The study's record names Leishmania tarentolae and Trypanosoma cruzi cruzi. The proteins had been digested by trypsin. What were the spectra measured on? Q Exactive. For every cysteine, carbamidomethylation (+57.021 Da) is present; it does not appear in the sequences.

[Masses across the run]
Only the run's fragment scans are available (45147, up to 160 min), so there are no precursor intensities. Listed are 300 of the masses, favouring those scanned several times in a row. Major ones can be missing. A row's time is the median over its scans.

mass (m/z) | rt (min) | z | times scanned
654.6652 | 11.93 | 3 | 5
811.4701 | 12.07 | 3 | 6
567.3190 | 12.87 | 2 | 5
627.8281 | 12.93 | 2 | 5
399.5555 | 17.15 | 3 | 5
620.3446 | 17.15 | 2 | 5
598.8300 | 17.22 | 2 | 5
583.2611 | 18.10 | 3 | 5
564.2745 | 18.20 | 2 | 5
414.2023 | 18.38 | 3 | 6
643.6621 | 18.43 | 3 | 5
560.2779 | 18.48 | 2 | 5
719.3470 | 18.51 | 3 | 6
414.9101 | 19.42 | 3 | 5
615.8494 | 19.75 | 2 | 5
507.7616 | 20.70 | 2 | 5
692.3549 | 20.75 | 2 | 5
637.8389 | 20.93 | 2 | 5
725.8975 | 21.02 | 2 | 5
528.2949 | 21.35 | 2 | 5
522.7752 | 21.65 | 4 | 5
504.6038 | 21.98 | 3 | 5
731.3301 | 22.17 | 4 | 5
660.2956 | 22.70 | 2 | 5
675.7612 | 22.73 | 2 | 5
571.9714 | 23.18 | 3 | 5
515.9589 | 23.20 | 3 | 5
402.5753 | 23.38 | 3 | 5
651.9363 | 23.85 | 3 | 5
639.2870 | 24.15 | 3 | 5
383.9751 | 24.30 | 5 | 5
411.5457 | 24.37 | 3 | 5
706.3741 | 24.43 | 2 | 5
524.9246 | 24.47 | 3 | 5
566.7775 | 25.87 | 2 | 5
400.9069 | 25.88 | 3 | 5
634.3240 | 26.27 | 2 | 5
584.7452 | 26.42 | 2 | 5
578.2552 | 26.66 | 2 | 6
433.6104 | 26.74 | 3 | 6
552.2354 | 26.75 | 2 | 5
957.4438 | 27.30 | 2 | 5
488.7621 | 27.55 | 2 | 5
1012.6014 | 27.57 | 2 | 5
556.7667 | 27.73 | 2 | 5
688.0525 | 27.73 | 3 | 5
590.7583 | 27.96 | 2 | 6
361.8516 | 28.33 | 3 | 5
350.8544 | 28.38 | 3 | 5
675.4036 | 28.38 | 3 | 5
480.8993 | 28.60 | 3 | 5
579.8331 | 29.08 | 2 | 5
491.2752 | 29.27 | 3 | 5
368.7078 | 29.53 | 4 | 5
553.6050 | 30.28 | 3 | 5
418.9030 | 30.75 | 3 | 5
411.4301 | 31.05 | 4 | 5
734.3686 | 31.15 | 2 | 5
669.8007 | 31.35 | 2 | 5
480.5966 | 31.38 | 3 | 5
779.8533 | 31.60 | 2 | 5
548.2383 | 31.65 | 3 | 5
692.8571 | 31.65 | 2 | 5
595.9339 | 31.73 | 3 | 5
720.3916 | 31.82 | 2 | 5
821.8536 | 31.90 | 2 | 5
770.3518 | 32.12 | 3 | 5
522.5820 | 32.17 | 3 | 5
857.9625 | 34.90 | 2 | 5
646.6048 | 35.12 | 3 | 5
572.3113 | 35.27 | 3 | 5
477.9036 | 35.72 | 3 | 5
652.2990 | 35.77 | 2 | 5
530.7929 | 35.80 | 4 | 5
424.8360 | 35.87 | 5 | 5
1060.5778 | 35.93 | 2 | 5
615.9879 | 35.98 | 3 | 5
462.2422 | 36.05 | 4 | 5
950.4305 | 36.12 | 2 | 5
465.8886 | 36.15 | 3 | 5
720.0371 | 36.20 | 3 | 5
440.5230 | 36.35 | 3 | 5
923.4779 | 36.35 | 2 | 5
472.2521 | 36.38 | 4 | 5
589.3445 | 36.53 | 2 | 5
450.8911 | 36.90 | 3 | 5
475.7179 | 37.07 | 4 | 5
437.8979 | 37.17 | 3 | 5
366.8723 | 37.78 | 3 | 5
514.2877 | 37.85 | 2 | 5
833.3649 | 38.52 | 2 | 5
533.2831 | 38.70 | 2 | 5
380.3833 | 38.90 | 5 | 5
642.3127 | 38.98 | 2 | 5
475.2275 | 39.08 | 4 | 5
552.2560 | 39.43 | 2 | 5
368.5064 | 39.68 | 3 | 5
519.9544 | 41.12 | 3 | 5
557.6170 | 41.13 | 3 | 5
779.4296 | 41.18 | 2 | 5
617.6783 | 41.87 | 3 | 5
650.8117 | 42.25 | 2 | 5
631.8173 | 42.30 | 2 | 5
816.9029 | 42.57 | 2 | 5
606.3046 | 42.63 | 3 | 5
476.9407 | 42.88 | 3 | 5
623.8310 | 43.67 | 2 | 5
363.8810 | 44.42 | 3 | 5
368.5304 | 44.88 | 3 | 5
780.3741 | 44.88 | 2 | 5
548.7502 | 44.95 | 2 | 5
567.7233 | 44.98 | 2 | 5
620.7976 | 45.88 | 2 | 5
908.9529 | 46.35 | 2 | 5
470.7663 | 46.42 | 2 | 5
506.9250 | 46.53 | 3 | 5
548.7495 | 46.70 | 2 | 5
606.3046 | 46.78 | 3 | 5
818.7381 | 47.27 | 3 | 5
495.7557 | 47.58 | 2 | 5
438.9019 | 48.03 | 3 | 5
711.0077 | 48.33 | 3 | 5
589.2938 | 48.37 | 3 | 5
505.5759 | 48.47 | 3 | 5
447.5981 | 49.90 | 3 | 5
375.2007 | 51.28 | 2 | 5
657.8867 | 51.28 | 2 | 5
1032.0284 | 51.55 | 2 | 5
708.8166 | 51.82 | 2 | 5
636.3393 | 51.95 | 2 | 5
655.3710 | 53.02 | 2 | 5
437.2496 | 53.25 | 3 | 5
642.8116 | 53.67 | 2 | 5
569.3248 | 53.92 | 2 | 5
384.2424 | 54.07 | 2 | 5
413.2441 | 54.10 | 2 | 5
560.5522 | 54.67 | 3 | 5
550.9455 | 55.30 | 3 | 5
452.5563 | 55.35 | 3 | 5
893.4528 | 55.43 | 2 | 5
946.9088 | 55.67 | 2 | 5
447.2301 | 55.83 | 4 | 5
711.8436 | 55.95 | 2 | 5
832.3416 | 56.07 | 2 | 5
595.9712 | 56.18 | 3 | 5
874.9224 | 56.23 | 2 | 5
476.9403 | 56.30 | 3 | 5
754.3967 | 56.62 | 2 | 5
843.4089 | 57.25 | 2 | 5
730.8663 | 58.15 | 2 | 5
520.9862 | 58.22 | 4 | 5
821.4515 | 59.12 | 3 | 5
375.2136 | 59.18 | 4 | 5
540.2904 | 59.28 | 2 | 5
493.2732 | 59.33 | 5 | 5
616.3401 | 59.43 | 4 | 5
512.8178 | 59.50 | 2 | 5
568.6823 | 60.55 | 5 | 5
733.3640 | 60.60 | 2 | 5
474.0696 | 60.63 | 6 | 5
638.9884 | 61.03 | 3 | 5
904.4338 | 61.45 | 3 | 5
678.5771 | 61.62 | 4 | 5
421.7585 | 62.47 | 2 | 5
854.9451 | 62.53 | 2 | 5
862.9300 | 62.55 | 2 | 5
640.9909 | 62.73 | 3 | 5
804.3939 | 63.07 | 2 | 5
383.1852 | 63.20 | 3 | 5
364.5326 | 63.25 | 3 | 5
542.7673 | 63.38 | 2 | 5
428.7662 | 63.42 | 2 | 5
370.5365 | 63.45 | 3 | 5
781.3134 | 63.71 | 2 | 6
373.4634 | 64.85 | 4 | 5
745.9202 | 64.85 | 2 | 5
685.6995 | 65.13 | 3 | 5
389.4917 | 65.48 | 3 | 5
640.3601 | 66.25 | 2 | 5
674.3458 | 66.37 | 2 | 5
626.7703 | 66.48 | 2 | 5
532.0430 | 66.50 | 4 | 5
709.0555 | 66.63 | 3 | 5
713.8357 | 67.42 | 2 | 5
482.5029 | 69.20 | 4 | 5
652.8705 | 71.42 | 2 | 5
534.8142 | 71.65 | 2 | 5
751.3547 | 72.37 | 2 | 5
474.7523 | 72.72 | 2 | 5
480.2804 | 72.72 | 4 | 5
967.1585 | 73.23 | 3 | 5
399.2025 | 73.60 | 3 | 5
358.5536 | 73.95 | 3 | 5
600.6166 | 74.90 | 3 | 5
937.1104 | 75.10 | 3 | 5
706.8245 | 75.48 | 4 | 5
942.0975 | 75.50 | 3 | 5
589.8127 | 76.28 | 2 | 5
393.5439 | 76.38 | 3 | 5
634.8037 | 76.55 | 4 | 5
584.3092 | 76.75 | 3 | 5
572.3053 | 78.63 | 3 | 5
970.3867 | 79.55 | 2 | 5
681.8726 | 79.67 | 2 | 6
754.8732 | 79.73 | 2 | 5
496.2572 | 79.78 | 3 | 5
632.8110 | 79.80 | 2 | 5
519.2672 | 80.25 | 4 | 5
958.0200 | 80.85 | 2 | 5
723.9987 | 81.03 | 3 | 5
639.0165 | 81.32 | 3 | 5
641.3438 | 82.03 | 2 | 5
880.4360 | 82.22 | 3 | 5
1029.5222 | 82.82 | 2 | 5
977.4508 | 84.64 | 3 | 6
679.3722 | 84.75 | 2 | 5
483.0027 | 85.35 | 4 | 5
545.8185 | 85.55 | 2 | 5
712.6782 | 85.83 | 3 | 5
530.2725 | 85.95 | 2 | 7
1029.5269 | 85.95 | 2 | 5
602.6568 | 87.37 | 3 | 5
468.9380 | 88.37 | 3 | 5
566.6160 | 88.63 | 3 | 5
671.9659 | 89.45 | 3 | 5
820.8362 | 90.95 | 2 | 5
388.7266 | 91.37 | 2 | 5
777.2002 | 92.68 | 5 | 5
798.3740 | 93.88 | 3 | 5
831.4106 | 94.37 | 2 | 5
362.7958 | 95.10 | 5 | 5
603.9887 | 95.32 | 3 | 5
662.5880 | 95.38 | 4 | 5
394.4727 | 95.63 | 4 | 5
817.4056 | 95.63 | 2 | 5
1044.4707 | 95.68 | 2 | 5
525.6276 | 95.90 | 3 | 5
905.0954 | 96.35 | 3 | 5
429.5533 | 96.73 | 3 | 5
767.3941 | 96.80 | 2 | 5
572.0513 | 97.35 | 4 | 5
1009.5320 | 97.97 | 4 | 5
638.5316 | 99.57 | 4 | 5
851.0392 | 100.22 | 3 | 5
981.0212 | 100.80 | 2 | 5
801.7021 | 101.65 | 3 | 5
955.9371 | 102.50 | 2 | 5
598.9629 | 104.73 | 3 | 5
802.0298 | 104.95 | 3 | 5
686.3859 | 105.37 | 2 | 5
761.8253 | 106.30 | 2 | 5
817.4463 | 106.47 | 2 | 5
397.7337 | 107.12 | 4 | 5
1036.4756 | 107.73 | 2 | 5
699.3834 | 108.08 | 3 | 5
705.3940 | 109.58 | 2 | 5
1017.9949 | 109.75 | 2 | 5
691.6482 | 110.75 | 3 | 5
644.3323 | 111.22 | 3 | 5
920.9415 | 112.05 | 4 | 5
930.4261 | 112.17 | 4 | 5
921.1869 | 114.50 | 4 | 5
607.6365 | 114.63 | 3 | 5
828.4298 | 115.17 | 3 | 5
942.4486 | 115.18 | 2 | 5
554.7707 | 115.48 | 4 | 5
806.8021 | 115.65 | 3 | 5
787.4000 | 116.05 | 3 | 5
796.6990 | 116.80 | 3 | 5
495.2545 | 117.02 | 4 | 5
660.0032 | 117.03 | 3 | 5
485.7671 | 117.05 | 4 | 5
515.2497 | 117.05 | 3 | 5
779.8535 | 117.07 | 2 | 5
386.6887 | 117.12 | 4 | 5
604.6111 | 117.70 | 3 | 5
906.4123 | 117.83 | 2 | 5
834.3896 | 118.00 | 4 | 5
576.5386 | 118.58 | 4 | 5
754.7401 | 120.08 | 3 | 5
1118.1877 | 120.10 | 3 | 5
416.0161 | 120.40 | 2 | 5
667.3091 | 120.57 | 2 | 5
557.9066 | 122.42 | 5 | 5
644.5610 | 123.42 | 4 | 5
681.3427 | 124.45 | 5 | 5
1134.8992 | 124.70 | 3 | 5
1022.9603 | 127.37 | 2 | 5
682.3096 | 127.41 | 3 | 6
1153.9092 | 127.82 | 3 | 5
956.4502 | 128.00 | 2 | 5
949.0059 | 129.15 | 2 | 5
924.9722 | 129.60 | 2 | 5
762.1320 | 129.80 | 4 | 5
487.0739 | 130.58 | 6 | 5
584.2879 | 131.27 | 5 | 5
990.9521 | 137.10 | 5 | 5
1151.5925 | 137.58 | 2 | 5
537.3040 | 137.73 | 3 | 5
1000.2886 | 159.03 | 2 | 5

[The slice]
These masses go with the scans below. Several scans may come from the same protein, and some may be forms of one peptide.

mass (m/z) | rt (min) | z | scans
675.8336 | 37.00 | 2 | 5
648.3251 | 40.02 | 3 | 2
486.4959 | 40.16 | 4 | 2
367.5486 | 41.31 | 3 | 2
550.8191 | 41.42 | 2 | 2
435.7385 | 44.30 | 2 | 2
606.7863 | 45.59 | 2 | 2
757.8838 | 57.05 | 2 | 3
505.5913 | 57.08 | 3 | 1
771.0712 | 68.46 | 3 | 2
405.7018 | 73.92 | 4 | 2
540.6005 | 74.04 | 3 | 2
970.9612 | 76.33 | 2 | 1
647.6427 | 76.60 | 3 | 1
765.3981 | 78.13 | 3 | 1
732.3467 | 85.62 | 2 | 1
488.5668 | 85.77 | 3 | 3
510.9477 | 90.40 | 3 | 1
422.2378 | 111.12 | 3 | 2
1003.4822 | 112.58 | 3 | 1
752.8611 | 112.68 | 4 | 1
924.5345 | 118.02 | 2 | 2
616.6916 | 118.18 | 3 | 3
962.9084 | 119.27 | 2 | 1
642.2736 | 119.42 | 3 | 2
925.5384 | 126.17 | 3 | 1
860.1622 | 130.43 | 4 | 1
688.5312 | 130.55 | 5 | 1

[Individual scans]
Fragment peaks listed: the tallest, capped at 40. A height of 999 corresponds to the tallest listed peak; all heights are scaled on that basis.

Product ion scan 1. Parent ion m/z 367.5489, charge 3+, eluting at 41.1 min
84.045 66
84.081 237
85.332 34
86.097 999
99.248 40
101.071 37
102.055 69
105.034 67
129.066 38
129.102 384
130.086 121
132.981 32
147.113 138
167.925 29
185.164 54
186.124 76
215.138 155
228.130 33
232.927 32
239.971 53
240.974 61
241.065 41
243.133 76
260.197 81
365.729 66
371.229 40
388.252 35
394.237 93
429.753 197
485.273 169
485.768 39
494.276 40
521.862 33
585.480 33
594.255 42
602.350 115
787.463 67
Plausible peptides:
  LEAGKDVQLK (prob. 0.99)
Assigned peaks: 147.11: y1, 260.20: y2, 388.25: y3, 602.35: y5, 365.73: y6 2+, 787.46: y7, 394.24: y7 2+, 429.75: y8 2+, 494.28: y9 2+, 243.13: b2, 129.10: y1-H2O, 130.09: y1-NH3, 371.23: y3-NH3, 485.27: y9-H2O 2+, 485.77: y9-NH3 2+, 215.14: a2, 129.07: AG internal, 186.12: GK internal, 84.05: Imm-E-H2O, 84.08: Imm-K-NH3, 86.10: Imm-L/I, 101.07: Imm-Q, 102.06: Imm-E

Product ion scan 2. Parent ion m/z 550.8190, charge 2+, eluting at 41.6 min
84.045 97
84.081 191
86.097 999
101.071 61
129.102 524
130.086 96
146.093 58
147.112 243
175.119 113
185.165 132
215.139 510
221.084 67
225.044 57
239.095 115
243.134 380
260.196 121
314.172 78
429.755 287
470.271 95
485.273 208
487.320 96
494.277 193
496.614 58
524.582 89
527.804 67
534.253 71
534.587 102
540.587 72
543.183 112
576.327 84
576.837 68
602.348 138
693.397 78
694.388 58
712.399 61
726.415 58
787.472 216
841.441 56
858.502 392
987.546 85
Same neutral mass as scan 1, in a different charge state and at about the same time. The peaks in common include that scan's b2, y1, y2, y5, y7, y8 2+ and y9 2+.
Plausible peptides:
  LEAGKDVQLK (prob. 0.99)
Assigned peaks: 147.11: y1, 260.20: y2, 487.32: y4, 602.35: y5, 787.47: y7, 858.50: y8, 429.76: y8 2+, 987.55: y9, 494.28: y9 2+, 243.13: b2, 314.17: b3, 841.44: b8, 129.10: y1-H2O, 130.09: y1-NH3, 485.27: y9-H2O 2+, 215.14: a2, 84.05: Imm-E-H2O, 84.08: Imm-K-NH3, 86.10: Imm-L/I, 101.07: Imm-Q

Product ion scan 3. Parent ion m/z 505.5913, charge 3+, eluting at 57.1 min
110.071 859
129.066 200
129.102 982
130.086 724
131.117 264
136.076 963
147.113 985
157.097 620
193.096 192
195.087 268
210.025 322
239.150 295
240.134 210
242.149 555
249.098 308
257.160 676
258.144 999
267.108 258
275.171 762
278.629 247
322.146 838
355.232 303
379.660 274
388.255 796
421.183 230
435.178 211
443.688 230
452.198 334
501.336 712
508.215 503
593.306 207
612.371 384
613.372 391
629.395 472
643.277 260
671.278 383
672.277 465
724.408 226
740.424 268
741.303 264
Plausible peptides:
  SPEHGYSQQLLQK (prob. 0.99)
Assigned peaks: 147.11: y1, 275.17: y2, 388.26: y3, 501.34: y4, 629.40: y5, 508.22: b5, 671.28: b6, 379.66: b7 2+, 443.69: b8 2+, 129.10: y1-H2O, 130.09: y1-NH3, 257.16: y2-H2O, 258.14: y2-NH3, 612.37: y5-NH3, 740.42: y6-NH3, 435.18: b8-NH3 2+, 157.10: a2, 195.09: HG internal, 242.15: QL internal, 249.10: EH-H2O internal, 267.11: EH internal, 355.23: QLL internal, 421.18: PEHG internal, 110.07: Imm-H, 136.08: Imm-Y

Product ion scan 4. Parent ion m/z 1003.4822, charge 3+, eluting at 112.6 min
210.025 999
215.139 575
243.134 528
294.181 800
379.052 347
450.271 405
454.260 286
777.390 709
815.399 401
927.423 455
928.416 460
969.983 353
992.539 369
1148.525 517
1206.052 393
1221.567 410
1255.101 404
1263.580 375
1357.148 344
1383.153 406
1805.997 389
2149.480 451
Plausible peptides:
  LEAGKDVQLKHTEMYDGYTDDFGVFK with an M+2 precursor (prob. 0.60)
Assigned peaks: 294.18: y2, 450.27: y4, 1148.53: y10, 243.13: b2, 215.14: a2

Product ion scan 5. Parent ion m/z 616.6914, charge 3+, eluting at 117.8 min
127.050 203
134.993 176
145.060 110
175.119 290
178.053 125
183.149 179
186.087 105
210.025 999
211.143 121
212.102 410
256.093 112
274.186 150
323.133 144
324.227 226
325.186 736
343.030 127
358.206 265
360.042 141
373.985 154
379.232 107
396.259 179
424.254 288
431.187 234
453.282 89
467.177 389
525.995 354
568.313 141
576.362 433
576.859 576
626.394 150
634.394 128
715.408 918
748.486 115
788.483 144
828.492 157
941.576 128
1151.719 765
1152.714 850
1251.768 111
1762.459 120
Plausible peptides:
  GSEPNLVPLLLPSKEVR (prob. 0.90)
Assigned peaks: 175.12: y1, 274.19: y2, 715.41: y6, 358.21: y6 2+, 828.49: y7, 941.58: y8, 1151.72: y10, 576.36: y10 2+, 145.06: b2, 127.05: b2-H2O, 256.09: b3-H2O, 324.23: PLL internal, 325.19: PNL internal, 424.25: PNLV internal, 634.39: PNLVPL internal, 576.86: y10 2+ isotope, 1152.71: y10 isotope

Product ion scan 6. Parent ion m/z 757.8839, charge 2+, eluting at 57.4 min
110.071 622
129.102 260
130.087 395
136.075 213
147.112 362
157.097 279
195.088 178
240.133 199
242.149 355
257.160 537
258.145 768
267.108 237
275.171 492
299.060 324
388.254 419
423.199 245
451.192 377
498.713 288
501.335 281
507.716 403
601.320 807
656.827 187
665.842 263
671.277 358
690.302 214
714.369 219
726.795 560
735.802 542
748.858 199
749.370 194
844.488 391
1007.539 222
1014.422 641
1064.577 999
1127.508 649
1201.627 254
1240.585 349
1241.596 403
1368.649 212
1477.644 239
Same neutral mass as scan 3, in a different charge state and at about the same time. Recurring here: that scan's b6, y1, y2, y3 and y4.
Plausible peptides:
  SPEHGYSQQLLQK (prob. 0.99)
Assigned peaks: 147.11: y1, 275.17: y2, 388.25: y3, 501.34: y4, 844.49: y7, 1007.54: y8, 1064.58: y9, 1201.63: y10, 601.32: y10 2+, 665.84: y11 2+, 714.37: y12 2+, 451.19: b4, 671.28: b6, 1014.42: b9, 507.72: b9 2+, 1127.51: b10, 1240.59: b11, 1368.65: b12, 129.10: y1-H2O, 130.09: y1-NH3, 257.16: y2-H2O, 258.15: y2-NH3, 656.83: y11-H2O 2+, 498.71: b9-H2O 2+, 157.10: a2, 423.20: a4, 749.37: precursor-NH3 2+, 195.09: HG internal, 242.15: QL internal, 267.11: EH internal, 110.07: Imm-H, 136.08: Imm-Y, 1241.60: b11 isotope

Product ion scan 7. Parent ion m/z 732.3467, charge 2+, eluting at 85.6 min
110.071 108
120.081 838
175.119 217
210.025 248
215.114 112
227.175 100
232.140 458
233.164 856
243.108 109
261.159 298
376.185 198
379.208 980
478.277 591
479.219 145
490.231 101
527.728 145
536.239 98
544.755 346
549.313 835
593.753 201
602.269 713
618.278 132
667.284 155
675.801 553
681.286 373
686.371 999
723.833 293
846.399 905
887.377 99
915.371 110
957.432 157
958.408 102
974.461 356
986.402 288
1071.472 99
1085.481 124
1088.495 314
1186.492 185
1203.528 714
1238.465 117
Plausible peptides:
  LFDNQCHAVFGR (prob. 0.99)
Assigned peaks: 175.12: y1, 232.14: y2, 379.21: y3, 478.28: y4, 549.31: y5, 686.37: y6, 846.40: y7, 974.46: y8, 1088.50: y9, 544.76: y9 2+, 1203.53: y10, 602.27: y10 2+, 675.80: y11 2+, 261.16: b2, 376.19: b3, 490.23: b4, 915.37: b7, 1085.48: b9, 215.11: y2-NH3, 957.43: y8-NH3, 479.22: y8-NH3 2+, 1071.47: y9-NH3, 536.24: y9-NH3 2+, 1186.49: y10-NH3, 593.75: y10-NH3 2+, 667.28: y11-NH3 2+, 233.16: a2, 887.38: a7, 723.83: precursor-NH3 2+, 243.11: NQ internal, 110.07: Imm-H, 120.08: Imm-F

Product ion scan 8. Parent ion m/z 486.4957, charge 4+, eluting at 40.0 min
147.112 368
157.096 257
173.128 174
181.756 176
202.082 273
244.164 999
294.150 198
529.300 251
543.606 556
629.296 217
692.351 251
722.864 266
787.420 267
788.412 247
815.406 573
Plausible peptides:
  LSNPSSKQGSQHYGVEPK (prob. 0.90)
Assigned peaks: 147.11: y1, 244.16: y2, 529.30: y5, 692.35: y6, 722.86: y13 2+, 543.61: y15 3+, 173.13: a2, 157.10: GV internal, 202.08: SN internal

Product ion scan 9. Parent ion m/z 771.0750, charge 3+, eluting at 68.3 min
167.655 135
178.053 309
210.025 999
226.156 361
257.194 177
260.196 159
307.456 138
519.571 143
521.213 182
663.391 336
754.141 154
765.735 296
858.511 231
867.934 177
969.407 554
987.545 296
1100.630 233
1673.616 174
Relative to scan 2, this peptide measures about 1210.58 Da heavier. Shared peaks include that scan's y2, y8 and y9.
Plausible peptides:
  QGSQHYGVEPKLEAGKDVQLK (prob. 0.90)
Assigned peaks: 260.20: y2, 858.51: y8, 987.55: y9, 1100.63: y10, 663.39: y12 2+, 521.21: b5-NH3, 969.41: b9-NH3

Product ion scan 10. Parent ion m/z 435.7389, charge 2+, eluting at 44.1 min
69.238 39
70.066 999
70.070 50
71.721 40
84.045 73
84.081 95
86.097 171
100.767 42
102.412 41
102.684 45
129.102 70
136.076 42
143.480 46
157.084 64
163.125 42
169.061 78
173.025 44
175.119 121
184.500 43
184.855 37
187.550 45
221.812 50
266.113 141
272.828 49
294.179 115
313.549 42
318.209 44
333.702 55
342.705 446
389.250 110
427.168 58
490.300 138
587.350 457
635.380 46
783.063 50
Plausible peptides:
  EGPPTTLR (prob. 0.90)
Assigned peaks: 175.12: y1, 389.25: y3, 490.30: y4, 587.35: y5, 294.18: y5 2+, 342.71: y6 2+, 333.70: y6-H2O 2+, 169.06: b2-H2O, 266.11: b3-H2O, 70.07: Imm-P, 84.05: Imm-E-H2O, 86.10: Imm-L/I

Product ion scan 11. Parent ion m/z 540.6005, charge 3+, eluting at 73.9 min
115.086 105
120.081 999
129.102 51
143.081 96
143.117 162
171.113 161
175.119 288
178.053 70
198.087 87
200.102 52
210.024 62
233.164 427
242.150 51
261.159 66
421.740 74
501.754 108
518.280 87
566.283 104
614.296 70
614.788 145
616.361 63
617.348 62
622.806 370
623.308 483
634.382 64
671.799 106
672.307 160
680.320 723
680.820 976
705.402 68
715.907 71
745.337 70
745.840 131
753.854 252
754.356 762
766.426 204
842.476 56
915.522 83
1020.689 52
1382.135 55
Compared with scan 7, this peptide measures about 156.10 Da heavier. The peaks in common include that scan's b2 and y1. Shifted by that mass, divided by the ion's charge: that scan's y4 to 634.38 (y5 here), y6 to 842.48 (y7 here), y9 2+ to 622.81 (y10 2+ here), y10 2+ to 680.32 (y11 2+ here), y11 2+ to 753.85 (y12 2+ here).
Plausible peptides:
  LFDNQCHAVFGRR (prob. 0.99)
Assigned peaks: 175.12: y1, 634.38: y5, 842.48: y7, 421.74: y7 2+, 501.75: y8 2+, 622.81: y10 2+, 680.32: y11 2+, 753.85: y12 2+, 261.16: b2, 518.28: y4-NH3, 617.35: y5-NH3, 614.30: y10-NH3 2+, 671.80: y11-NH3 2+, 745.34: y12-NH3 2+, 233.16: a2, 143.12: AV-CO internal, 171.11: AV internal, 120.08: Imm-F, 623.31: y10 2+ isotope, 672.31: y11-NH3 2+ isotope, 680.82: y11 2+ isotope

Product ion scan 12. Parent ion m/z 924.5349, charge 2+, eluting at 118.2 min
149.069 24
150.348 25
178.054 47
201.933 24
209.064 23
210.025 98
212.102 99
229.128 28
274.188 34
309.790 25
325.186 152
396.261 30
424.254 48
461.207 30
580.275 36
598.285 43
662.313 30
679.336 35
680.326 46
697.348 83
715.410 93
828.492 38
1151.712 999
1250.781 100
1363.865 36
The same neutral mass as scan 5, in a different charge state and at about the same time. Shared peaks include scan 5's y2, y6, y7 and y10.
Plausible peptides:
  GSEPNLVPLLLPSKEVR (prob. 0.90)
Assigned peaks: 274.19: y2, 715.41: y6, 828.49: y7, 1151.71: y10, 1250.78: y11, 1363.87: y12, 598.29: b6, 697.35: b7, 580.28: b6-H2O, 679.34: b7-H2O, 680.33: b7-NH3, 212.10: PN internal, 325.19: PNL internal, 424.25: PNLV internal

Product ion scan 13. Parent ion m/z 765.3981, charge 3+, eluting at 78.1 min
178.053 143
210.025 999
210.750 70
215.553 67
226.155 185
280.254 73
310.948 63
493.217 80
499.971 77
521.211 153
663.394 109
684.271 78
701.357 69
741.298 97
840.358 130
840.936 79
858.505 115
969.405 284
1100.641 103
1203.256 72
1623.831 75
Compared with scan 9, this peptide measures about 17.03 Da lighter. Shared peaks include that scan's y8, y10 and y12 2+.
Plausible peptides:
  [Gln->pyro-Glu]-QGSQHYGVEPKLEAGKDVQLK (prob. 0.90)
Assigned peaks: 858.51: y8, 1100.64: y10, 663.39: y12 2+, 521.21: b5, 684.27: b6, 741.30: b7, 840.36: b8, 969.41: b9, 493.22: a5

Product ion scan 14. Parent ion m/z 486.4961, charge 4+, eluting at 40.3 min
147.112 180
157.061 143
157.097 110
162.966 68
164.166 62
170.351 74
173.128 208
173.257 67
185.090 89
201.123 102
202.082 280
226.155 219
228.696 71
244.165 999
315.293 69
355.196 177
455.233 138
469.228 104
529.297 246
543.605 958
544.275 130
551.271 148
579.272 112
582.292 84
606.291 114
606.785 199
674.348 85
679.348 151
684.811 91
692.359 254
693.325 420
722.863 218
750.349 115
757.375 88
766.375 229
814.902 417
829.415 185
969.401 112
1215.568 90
The same precursor as scan 8 and at about the same time. Recurring here: that scan's y1, y2, y5, y6, y13 2+ and y15 3+.
Plausible peptides:
  LSNPSSKQGSQHYGVEPK (prob. 0.99)
Assigned peaks: 147.11: y1, 244.17: y2, 529.30: y5, 692.36: y6, 829.42: y7, 551.27: y10 2+, 679.35: y12 2+, 722.86: y13 2+, 766.38: y14 2+, 814.90: y15 2+, 543.61: y15 3+, 201.12: b2, 226.16: y2-H2O, 355.20: y3-H2O, 674.35: y6-H2O, 606.29: y11-H2O 2+, 606.79: y11-NH3 2+, 757.38: y14-H2O 2+, 173.13: a2, 157.10: GV internal, 185.09: PS internal, 202.08: SN internal

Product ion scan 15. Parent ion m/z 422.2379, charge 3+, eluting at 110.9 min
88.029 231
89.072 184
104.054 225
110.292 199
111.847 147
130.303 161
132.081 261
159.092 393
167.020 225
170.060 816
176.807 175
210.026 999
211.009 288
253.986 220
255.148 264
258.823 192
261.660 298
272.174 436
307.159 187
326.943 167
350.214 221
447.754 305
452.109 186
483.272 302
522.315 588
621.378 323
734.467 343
Plausible peptides:
  WLACIVHLPR (prob. 0.99)
Assigned peaks: 272.17: y2, 522.32: y4, 261.66: y4 2+, 621.38: y5, 734.47: y6, 447.75: y7 2+, 483.27: y8 2+, 255.15: y2-NH3, 159.09: Imm-W

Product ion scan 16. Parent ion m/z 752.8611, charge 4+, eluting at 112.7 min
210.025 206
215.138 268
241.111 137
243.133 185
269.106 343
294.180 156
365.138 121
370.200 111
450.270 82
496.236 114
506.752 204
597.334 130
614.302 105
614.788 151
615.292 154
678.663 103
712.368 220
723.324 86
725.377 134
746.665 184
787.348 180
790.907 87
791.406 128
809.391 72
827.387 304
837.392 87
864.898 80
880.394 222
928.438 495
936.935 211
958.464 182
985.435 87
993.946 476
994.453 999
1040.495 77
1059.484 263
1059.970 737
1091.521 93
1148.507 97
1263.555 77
Plausible peptides:
  LEAGKDVQLKHTEMYDGYTDDFGVFK with an M+2 precursor (prob. 0.90)
Assigned peaks: 294.18: y2, 450.27: y4, 597.33: y5, 712.37: y6, 827.39: y7, 928.44: y8, 1091.52: y9, 1148.51: y10, 1263.56: y11, 243.13: b2, 725.38: b13 2+, 790.91: b14 2+, 958.46: b17 2+, 809.39: y7-H2O, 215.14: a2, 791.41: b14 2+ isotope

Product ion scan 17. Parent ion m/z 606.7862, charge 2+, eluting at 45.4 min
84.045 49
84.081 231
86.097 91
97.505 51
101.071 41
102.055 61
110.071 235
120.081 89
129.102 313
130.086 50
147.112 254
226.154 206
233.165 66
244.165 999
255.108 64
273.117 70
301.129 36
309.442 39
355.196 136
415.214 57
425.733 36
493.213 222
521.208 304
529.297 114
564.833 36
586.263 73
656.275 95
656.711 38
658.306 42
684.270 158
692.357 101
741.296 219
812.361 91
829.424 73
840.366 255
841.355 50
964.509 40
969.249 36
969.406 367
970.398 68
Relative to scan 13, this peptide measures about 1081.61 Da lighter. Recurring here: that scan's b5, b6, b7, b8 and b9.
Plausible peptides:
  [Gln->pyro-Glu]-QGSQHYGVEPK (prob. 0.99)
Assigned peaks: 147.11: y1, 244.17: y2, 529.30: y5, 692.36: y6, 829.42: y7, 415.21: y7 2+, 521.21: b5, 684.27: b6, 741.30: b7, 840.37: b8, 969.41: b9, 129.10: y1-H2O, 130.09: y1-NH3, 226.15: y2-H2O, 355.20: y3-H2O, 84.05: a1, 493.21: a5, 656.28: a6, 255.11: GSQ-H2O internal, 273.12: GSQ internal, 301.13: HY internal, 84.08: Imm-K-NH3, 101.07: Imm-Q, 102.06: Imm-E, 110.07: Imm-H

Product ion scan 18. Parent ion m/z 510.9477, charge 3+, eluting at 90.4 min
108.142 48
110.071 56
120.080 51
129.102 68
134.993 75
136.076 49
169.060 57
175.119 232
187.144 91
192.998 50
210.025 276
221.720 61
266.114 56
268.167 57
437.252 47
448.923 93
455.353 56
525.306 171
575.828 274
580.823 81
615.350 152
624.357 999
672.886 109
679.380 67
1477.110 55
Relative to scan 10, the neutral mass is about 660.36 Da heavier. Shared peaks include scan 10's y1. Moved by the same mass, divided by the ion's charge: that scan's y5 2+ to 624.36 (y10 2+ here), y6 2+ to 672.89 (y11 2+ here).
Plausible peptides:
  EGPPTTLRLEYVR (prob. 0.99)
Assigned peaks: 175.12: y1, 437.25: y3, 679.38: y5, 525.31: y8 2+, 575.83: y9 2+, 624.36: y10 2+, 672.89: y11 2+, 448.92: y11 3+, 615.35: y10-H2O 2+, 169.06: b2-H2O, 266.11: b3-H2O, 136.08: Imm-Y

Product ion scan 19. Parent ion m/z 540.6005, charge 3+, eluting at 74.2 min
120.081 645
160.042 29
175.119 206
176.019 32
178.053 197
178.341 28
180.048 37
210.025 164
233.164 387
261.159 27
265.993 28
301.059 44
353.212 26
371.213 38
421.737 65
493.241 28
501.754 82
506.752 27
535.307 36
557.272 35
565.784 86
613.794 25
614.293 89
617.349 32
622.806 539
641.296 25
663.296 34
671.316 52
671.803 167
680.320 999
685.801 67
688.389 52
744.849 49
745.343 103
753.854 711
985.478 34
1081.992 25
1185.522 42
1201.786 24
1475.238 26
Same precursor as scan 11 and at about the same time. The peaks in common include scan 11's b2, y1, y7 2+, y8 2+, y10 2+, y11 2+ and y12 2+.
Plausible peptides:
  LFDNQCHAVFGRR (prob. 0.99)
Assigned peaks: 175.12: y1, 535.31: y4, 353.21: y6 2+, 421.74: y7 2+, 501.75: y8 2+, 565.78: y9 2+, 622.81: y10 2+, 680.32: y11 2+, 753.85: y12 2+, 261.16: b2, 371.21: y3-NH3, 617.35: y5-NH3, 688.39: y6-NH3, 985.48: y8-NH3, 493.24: y8-NH3 2+, 557.27: y9-NH3 2+, 614.29: y10-NH3 2+, 671.32: y11-H2O 2+, 671.80: y11-NH3 2+, 744.85: y12-H2O 2+, 745.34: y12-NH3 2+, 233.16: a2, 120.08: Imm-F

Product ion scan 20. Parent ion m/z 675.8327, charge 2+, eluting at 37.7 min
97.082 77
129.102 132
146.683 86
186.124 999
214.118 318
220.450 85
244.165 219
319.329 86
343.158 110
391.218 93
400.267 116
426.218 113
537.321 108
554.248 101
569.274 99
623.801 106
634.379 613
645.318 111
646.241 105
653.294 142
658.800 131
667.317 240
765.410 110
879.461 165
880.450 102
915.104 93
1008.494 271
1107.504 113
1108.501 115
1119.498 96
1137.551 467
Plausible peptides:
  NVEENMPHRPK (prob. 0.99)
Assigned peaks: 244.17: y2, 400.27: y3, 537.32: y4, 634.38: y5, 765.41: y6, 879.46: y7, 1008.49: y8, 1137.55: y9, 569.27: y9 2+, 214.12: b2, 343.16: b3, 1107.50: b9, 554.25: b9 2+, 129.10: y1-H2O, 186.12: a2, 667.32: precursor-NH3 2+, 391.22: PHR internal, 1108.50: b9 isotope

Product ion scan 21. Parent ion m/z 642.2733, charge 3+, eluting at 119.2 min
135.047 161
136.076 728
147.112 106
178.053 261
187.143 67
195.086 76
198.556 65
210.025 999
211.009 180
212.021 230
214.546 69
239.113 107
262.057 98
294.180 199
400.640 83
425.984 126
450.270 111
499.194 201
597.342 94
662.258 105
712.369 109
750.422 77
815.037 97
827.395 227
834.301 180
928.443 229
Plausible peptides:
  HTEMYDGYTDDFGVFK (prob. 0.99)
Assigned peaks: 147.11: y1, 294.18: y2, 450.27: y4, 597.34: y5, 712.37: y6, 827.40: y7, 928.44: y8, 239.11: b2, 499.19: b4, 662.26: b5, 834.30: b7, 136.08: Imm-Y

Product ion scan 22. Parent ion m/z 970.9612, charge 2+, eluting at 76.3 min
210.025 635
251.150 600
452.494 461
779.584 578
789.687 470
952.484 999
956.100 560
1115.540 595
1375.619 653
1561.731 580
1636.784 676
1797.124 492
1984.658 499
Plausible peptides:
  EIHSVEMYPGHGGVICR (prob. 0.45)
  ELHSVEMYPGHGGVICR (prob. 0.45)
The sequence fits with Ile and with Leu.
Assigned peaks under the best match: 952.48: y9, 1115.54: y10, 1375.62: y12, 1561.73: y14

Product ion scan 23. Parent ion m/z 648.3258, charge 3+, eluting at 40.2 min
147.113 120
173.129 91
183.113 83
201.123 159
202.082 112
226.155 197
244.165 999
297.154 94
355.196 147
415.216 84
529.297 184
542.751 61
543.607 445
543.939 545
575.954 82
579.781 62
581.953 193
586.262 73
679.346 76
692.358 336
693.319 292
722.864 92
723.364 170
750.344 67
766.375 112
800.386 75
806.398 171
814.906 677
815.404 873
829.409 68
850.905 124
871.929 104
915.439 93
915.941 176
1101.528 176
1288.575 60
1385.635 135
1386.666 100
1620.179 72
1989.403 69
Same neutral mass as scan 14, in a different charge state and at about the same time. Shared peaks include that scan's y5, y6, y7, y12 2+, y13 2+, y14 2+, y15 2+ and y15 3+.
Plausible peptides:
  LSNPSSKQGSQHYGVEPK (prob. 0.99)
Assigned peaks: 147.11: y1, 244.17: y2, 529.30: y5, 692.36: y6, 829.41: y7, 415.22: y7 2+, 1101.53: y10, 679.35: y12 2+, 722.86: y13 2+, 766.38: y14 2+, 814.91: y15 2+, 543.61: y15 3+, 871.93: y16 2+, 915.44: y17 2+, 201.12: b2, 226.16: y2-H2O, 355.20: y3-H2O, 542.75: y10-NH3 2+, 806.40: y15-NH3 2+, 183.11: b2-H2O, 297.15: b3-H2O, 173.13: a2, 202.08: SN internal, 543.94: y15 3+ isotope, 815.40: y15 2+ isotope, 915.94: y17 2+ isotope

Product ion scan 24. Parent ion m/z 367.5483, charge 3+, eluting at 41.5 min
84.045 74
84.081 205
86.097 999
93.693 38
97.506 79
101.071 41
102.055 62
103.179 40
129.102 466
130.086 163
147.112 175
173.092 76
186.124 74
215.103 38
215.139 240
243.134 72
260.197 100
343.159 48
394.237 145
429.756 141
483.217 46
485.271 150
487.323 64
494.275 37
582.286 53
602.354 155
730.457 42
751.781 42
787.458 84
The same neutral mass as scan 2, in a different charge state and at about the same time. Shared peaks include scan 2's b2, y1, y2, y4, y5, y7, y8 2+ and y9 2+.
Plausible peptides:
  LEAGKDVQLK (prob. 0.99)
Assigned peaks: 147.11: y1, 260.20: y2, 487.32: y4, 602.35: y5, 787.46: y7, 394.24: y7 2+, 429.76: y8 2+, 494.28: y9 2+, 243.13: b2, 129.10: y1-H2O, 130.09: y1-NH3, 485.27: y9-H2O 2+, 215.14: a2, 186.12: GK internal, 215.10: DV internal, 343.16: DVQ internal, 84.05: Imm-E-H2O, 84.08: Imm-K-NH3, 86.10: Imm-L/I, 101.07: Imm-Q, 102.06: Imm-E

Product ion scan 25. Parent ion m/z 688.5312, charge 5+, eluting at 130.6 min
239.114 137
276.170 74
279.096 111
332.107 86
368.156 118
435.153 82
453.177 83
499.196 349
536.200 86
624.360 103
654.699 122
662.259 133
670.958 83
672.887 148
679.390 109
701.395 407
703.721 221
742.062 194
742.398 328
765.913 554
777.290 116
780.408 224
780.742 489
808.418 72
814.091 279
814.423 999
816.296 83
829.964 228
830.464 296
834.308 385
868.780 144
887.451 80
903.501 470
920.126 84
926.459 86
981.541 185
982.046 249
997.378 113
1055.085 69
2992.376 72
Plausible peptides:
  HTEMYDGYTDDFGVFKEGPPTTLRLEYVR with an M+2 precursor (prob. 0.99)
Assigned peaks: 624.36: y10 2+, 672.89: y11 2+, 701.40: y12 2+, 765.91: y13 2+, 829.96: y14 2+, 903.50: y15 2+, 981.54: y17 2+, 654.70: y17 3+, 1055.09: y18 2+, 703.72: y18 3+, 742.06: y19 3+, 780.41: y20 3+, 814.09: y21 3+, 887.45: y23 3+, 239.11: b2, 368.16: b3, 499.20: b4, 662.26: b5, 777.29: b6, 834.31: b7, 997.38: b8, 816.30: b7-H2O, 276.17: FK internal, 279.10: YD internal, 332.11: TDD internal, 435.15: DDFG internal, 742.40: y19 3+ isotope, 780.74: y20 3+ isotope, 814.42: y21 3+ isotope, 830.46: y14 2+ isotope, 982.05: y17 2+ isotope

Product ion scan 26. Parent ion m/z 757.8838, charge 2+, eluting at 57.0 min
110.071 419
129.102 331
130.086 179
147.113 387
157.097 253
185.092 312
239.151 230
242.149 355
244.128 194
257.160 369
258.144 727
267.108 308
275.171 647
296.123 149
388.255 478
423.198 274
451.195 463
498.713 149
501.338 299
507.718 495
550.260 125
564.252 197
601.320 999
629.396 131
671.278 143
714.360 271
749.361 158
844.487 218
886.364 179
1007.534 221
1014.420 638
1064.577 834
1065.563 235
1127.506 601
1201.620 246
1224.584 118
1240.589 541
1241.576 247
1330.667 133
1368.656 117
Same precursor as scan 6 and at about the same time. Shared peaks include that scan's y3, y4, y7, y8, y9, y10, y10 2+ and y12 2+.
Plausible peptides:
  SPEHGYSQQLLQK (prob. 0.99)
Assigned peaks: 147.11: y1, 275.17: y2, 388.26: y3, 501.34: y4, 629.40: y5, 844.49: y7, 1007.53: y8, 1064.58: y9, 1201.62: y10, 601.32: y10 2+, 1330.67: y11, 714.36: y12 2+, 185.09: b2, 451.20: b4, 671.28: b6, 886.36: b8, 1014.42: b9, 507.72: b9 2+, 1127.51: b10, 564.25: b10 2+, 1240.59: b11, 1368.66: b12, 129.10: y1-H2O, 130.09: y1-NH3, 257.16: y2-H2O, 258.14: y2-NH3, 296.12: b3-H2O, 498.71: b9-H2O 2+, 157.10: a2, 423.20: a4, 749.36: precursor-NH3 2+, 242.15: QL internal, 267.11: EH internal, 110.07: Imm-H

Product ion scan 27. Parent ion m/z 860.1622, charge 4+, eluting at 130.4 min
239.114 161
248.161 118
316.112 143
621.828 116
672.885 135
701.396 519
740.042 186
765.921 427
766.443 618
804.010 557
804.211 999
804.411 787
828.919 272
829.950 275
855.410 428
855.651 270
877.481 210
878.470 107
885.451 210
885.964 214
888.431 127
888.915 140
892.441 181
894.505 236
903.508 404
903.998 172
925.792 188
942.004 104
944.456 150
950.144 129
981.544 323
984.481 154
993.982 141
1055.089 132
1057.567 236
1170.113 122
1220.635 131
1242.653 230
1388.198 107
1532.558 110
Plausible peptides:
  HTEMYDGYTDDFGVFKEGPPTTLRLEYVR with an M+1 precursor (prob. 0.90)
Assigned peaks: 672.89: y11 2+, 701.40: y12 2+, 765.92: y13 2+, 829.95: y14 2+, 903.51: y15 2+, 981.54: y17 2+, 1055.09: y18 2+, 1170.11: y20 2+, 1220.64: y21 2+, 1388.20: y24 2+, 925.79: y24 3+, 239.11: b2, 1532.56: b13, 894.51: y15-H2O 2+, 855.41: precursor-H2O 4+, 855.65: precursor-NH3 4+

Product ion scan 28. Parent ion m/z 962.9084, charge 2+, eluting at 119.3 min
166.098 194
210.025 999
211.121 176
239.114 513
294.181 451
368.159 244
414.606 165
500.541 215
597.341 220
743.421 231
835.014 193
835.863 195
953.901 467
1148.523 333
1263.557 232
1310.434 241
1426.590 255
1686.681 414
The same neutral mass as scan 21, at another charge and at about the same time. Recurring here: that scan's b2, y2 and y5.
Plausible peptides:
  HTEMYDGYTDDFGVFK (prob. 0.90)
Assigned peaks: 294.18: y2, 597.34: y5, 1148.52: y10, 1263.56: y11, 1426.59: y12, 1686.68: y14, 239.11: b2, 368.16: b3, 211.12: a2, 953.90: precursor-H2O 2+

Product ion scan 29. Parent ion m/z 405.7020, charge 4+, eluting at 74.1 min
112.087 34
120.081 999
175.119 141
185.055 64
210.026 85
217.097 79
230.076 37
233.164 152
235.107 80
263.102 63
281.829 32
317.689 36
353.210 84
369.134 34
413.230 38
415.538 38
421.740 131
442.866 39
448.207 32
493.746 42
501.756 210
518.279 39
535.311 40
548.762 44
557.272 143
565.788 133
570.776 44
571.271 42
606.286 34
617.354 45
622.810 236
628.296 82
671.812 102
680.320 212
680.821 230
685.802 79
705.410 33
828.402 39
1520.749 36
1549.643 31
The same neutral mass as scan 11, at another charge and at about the same time. Recurring here: scan 11's y1, y7 2+, y8 2+, y10 2+ and y11 2+.
Plausible peptides:
  LFDNQCHAVFGRR (prob. 0.99)
Assigned peaks: 175.12: y1, 535.31: y4, 317.69: y5 2+, 705.41: y6, 353.21: y6 2+, 421.74: y7 2+, 501.76: y8 2+, 565.79: y9 2+, 622.81: y10 2+, 415.54: y10 3+, 680.32: y11 2+, 518.28: y4-NH3, 617.35: y5-NH3, 413.23: y7-NH3 2+, 557.27: y9-NH3 2+, 671.81: y11-NH3 2+, 233.16: a2, 230.08: DN internal, 235.11: FD-CO internal, 263.10: FD internal, 369.13: CHA internal, 112.09: Imm-R-NH3, 120.08: Imm-F, 680.82: y11 2+ isotope

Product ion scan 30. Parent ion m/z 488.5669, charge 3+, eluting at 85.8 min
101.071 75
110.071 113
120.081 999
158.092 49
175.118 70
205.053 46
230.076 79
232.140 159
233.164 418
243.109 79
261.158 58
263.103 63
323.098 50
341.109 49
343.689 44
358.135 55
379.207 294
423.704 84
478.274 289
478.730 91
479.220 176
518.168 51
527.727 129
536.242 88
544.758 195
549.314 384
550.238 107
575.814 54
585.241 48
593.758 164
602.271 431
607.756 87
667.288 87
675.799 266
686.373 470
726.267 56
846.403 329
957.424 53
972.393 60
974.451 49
Same neutral mass as scan 7, at another charge and at about the same time. Shared peaks include that scan's y4, y5, y6, y7, y8, y9 2+, y10 2+ and y11 2+.
Plausible peptides:
  LFDNQCHAVFGR (prob. 0.99)
Assigned peaks: 175.12: y1, 232.14: y2, 379.21: y3, 478.27: y4, 549.31: y5, 686.37: y6, 343.69: y6 2+, 846.40: y7, 423.70: y7 2+, 974.45: y8, 544.76: y9 2+, 602.27: y10 2+, 675.80: y11 2+, 261.16: b2, 158.09: y1-NH3, 957.42: y8-NH3, 479.22: y8-NH3 2+, 536.24: y9-NH3 2+, 593.76: y10-NH3 2+, 667.29: y11-NH3 2+, 233.16: a2, 230.08: DN internal, 243.11: NQ internal, 263.10: FD internal, 358.14: DNQ internal, 518.17: DNQC internal, 101.07: Imm-Q, 110.07: Imm-H, 120.08: Imm-F

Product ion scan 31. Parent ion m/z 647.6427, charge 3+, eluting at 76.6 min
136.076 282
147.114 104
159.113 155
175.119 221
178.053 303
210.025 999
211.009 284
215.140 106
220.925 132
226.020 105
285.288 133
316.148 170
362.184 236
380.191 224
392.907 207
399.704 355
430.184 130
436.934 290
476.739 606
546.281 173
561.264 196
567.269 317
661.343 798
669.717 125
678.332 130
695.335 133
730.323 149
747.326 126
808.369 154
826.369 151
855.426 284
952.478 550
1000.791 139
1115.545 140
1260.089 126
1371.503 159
Plausible peptides:
  EIHSVEMYPGHGGVICR (prob. 0.50)
  ELHSVEMYPGHGGVICR (prob. 0.50)
The sequence fits with Ile and with Leu.
Assigned peaks under the best match: 175.12: y1, 661.34: y6, 399.70: y7 2+, 855.43: y8, 952.48: y9, 476.74: y9 2+, 1115.55: y10, 380.19: b3, 695.34: b6, 826.37: b7, 362.18: b3-H2O, 808.37: b7-H2O, 215.14: a2, 316.15: SVE internal, 136.08: Imm-Y

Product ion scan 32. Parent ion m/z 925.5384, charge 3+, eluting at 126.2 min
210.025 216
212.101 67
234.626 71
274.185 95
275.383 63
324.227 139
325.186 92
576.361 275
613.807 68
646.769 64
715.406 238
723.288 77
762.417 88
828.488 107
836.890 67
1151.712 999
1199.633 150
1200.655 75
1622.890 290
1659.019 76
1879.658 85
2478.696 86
Plausible peptides:
  ASGTAAVVLRGSEPNLVPLLLPSKEVR with an M+1 precursor (prob. 0.60)
Assigned peaks: 274.19: y2, 715.41: y6, 828.49: y7, 1151.71: y10, 576.36: y10 2+, 1199.63: b13, 762.42: b16 2+, 1622.89: b17, 212.10: PN internal, 324.23: PLL internal, 325.19: PNL internal

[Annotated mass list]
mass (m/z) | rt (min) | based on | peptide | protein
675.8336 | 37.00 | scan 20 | NVEENMPHRPK | Putative ribosomal protein L2 (A0A2V2X2X6)
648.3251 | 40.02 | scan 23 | LSNPSSKQGSQHYGVEPK | Putative ribosomal protein L2 (A0A2V2X2X6)
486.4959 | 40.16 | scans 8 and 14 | LSNPSSKQGSQHYGVEPK | Putative ribosomal protein L2 (A0A2V2X2X6)
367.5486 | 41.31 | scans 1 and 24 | LEAGKDVQLK | Putative ribosomal protein L2 (A0A2V2X2X6)
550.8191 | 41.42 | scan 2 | LEAGKDVQLK | Putative ribosomal protein L2 (A0A2V2X2X6)
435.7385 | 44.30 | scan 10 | EGPPTTLR | Putative ribosomal protein L2 (A0A2V2X2X6)
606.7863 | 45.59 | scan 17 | [Gln->pyro-Glu]-QGSQHYGVEPK | Putative ribosomal protein L2 (A0A2V2X2X6)
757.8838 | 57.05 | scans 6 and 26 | SPEHGYSQQLLQK | Putative ribosomal protein L2 (A0A2V2X2X6)
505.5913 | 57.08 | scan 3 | SPEHGYSQQLLQK | Putative ribosomal protein L2 (A0A2V2X2X6)
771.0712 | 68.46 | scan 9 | QGSQHYGVEPKLEAGKDVQLK | Putative ribosomal protein L2 (A0A2V2X2X6)
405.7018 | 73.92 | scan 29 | LFDNQCHAVFGRR | Putative ribosomal protein L2 (A0A2V2X2X6)
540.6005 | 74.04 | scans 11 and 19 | LFDNQCHAVFGRR | Putative ribosomal protein L2 (A0A2V2X2X6)
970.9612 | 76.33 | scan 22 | EIHSVEMYPGHGGVICR (I or L uncertain) | Putative ribosomal protein L2 (A0A2V2X2X6)
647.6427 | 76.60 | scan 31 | EIHSVEMYPGHGGVICR (I or L uncertain) | Putative ribosomal protein L2 (A0A2V2X2X6)
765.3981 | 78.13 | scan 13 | [Gln->pyro-Glu]-QGSQHYGVEPKLEAGKDVQLK | Putative ribosomal protein L2 (A0A2V2X2X6)
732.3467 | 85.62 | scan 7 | LFDNQCHAVFGR | Putative ribosomal protein L2 (A0A2V2X2X6)
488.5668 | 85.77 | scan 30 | LFDNQCHAVFGR | Putative ribosomal protein L2 (A0A2V2X2X6)
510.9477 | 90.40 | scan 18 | EGPPTTLRLEYVR | Putative ribosomal protein L2 (A0A2V2X2X6)
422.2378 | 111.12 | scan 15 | WLACIVHLPR | Putative ribosomal protein L2 (A0A2V2X2X6)
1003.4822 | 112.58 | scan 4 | LEAGKDVQLKHTEMYDGYTDDFGVFK with an M+2 precursor (uncertain) | Putative ribosomal protein L2 (A0A2V2X2X6), if the peptide is right
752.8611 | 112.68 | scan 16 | LEAGKDVQLKHTEMYDGYTDDFGVFK with an M+2 precursor | Putative ribosomal protein L2 (A0A2V2X2X6)
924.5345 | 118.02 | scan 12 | GSEPNLVPLLLPSKEVR | Putative ribosomal protein L2 (A0A2V2X2X6)
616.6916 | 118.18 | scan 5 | GSEPNLVPLLLPSKEVR | Putative ribosomal protein L2 (A0A2V2X2X6)
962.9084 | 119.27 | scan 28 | HTEMYDGYTDDFGVFK | Putative ribosomal protein L2 (A0A2V2X2X6)
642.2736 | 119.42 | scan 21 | HTEMYDGYTDDFGVFK | Putative ribosomal protein L2 (A0A2V2X2X6)
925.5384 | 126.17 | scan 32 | ASGTAAVVLRGSEPNLVPLLLPSKEVR with an M+1 precursor (uncertain) | Putative ribosomal protein L2 (A0A2V2X2X6), if the peptide is right
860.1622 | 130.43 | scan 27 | HTEMYDGYTDDFGVFKEGPPTTLRLEYVR with an M+1 precursor | Putative ribosomal protein L2 (A0A2V2X2X6)
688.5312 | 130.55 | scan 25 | HTEMYDGYTDDFGVFKEGPPTTLRLEYVR with an M+2 precursor | Putative ribosomal protein L2 (A0A2V2X2X6)

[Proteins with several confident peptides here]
- Scans 1, 2, 3, 5, 6, 7, 8, 9, 10, 11, 12, 13, 14, 15, 16, 17, 18, 19, 20, 21, 22, 23, 24, 25, 26, 27, 28, 29, 30 and 31: 16 peptides of Putative ribosomal protein L2 (C3747_31g178, A0A2V2X2X6, Trypanosoma cruzi). These scans cover residues 66-135, 208-217, 272-288, 299-328 and 343-353 of its 430 residues. Scans 4 and 32 may belong here too.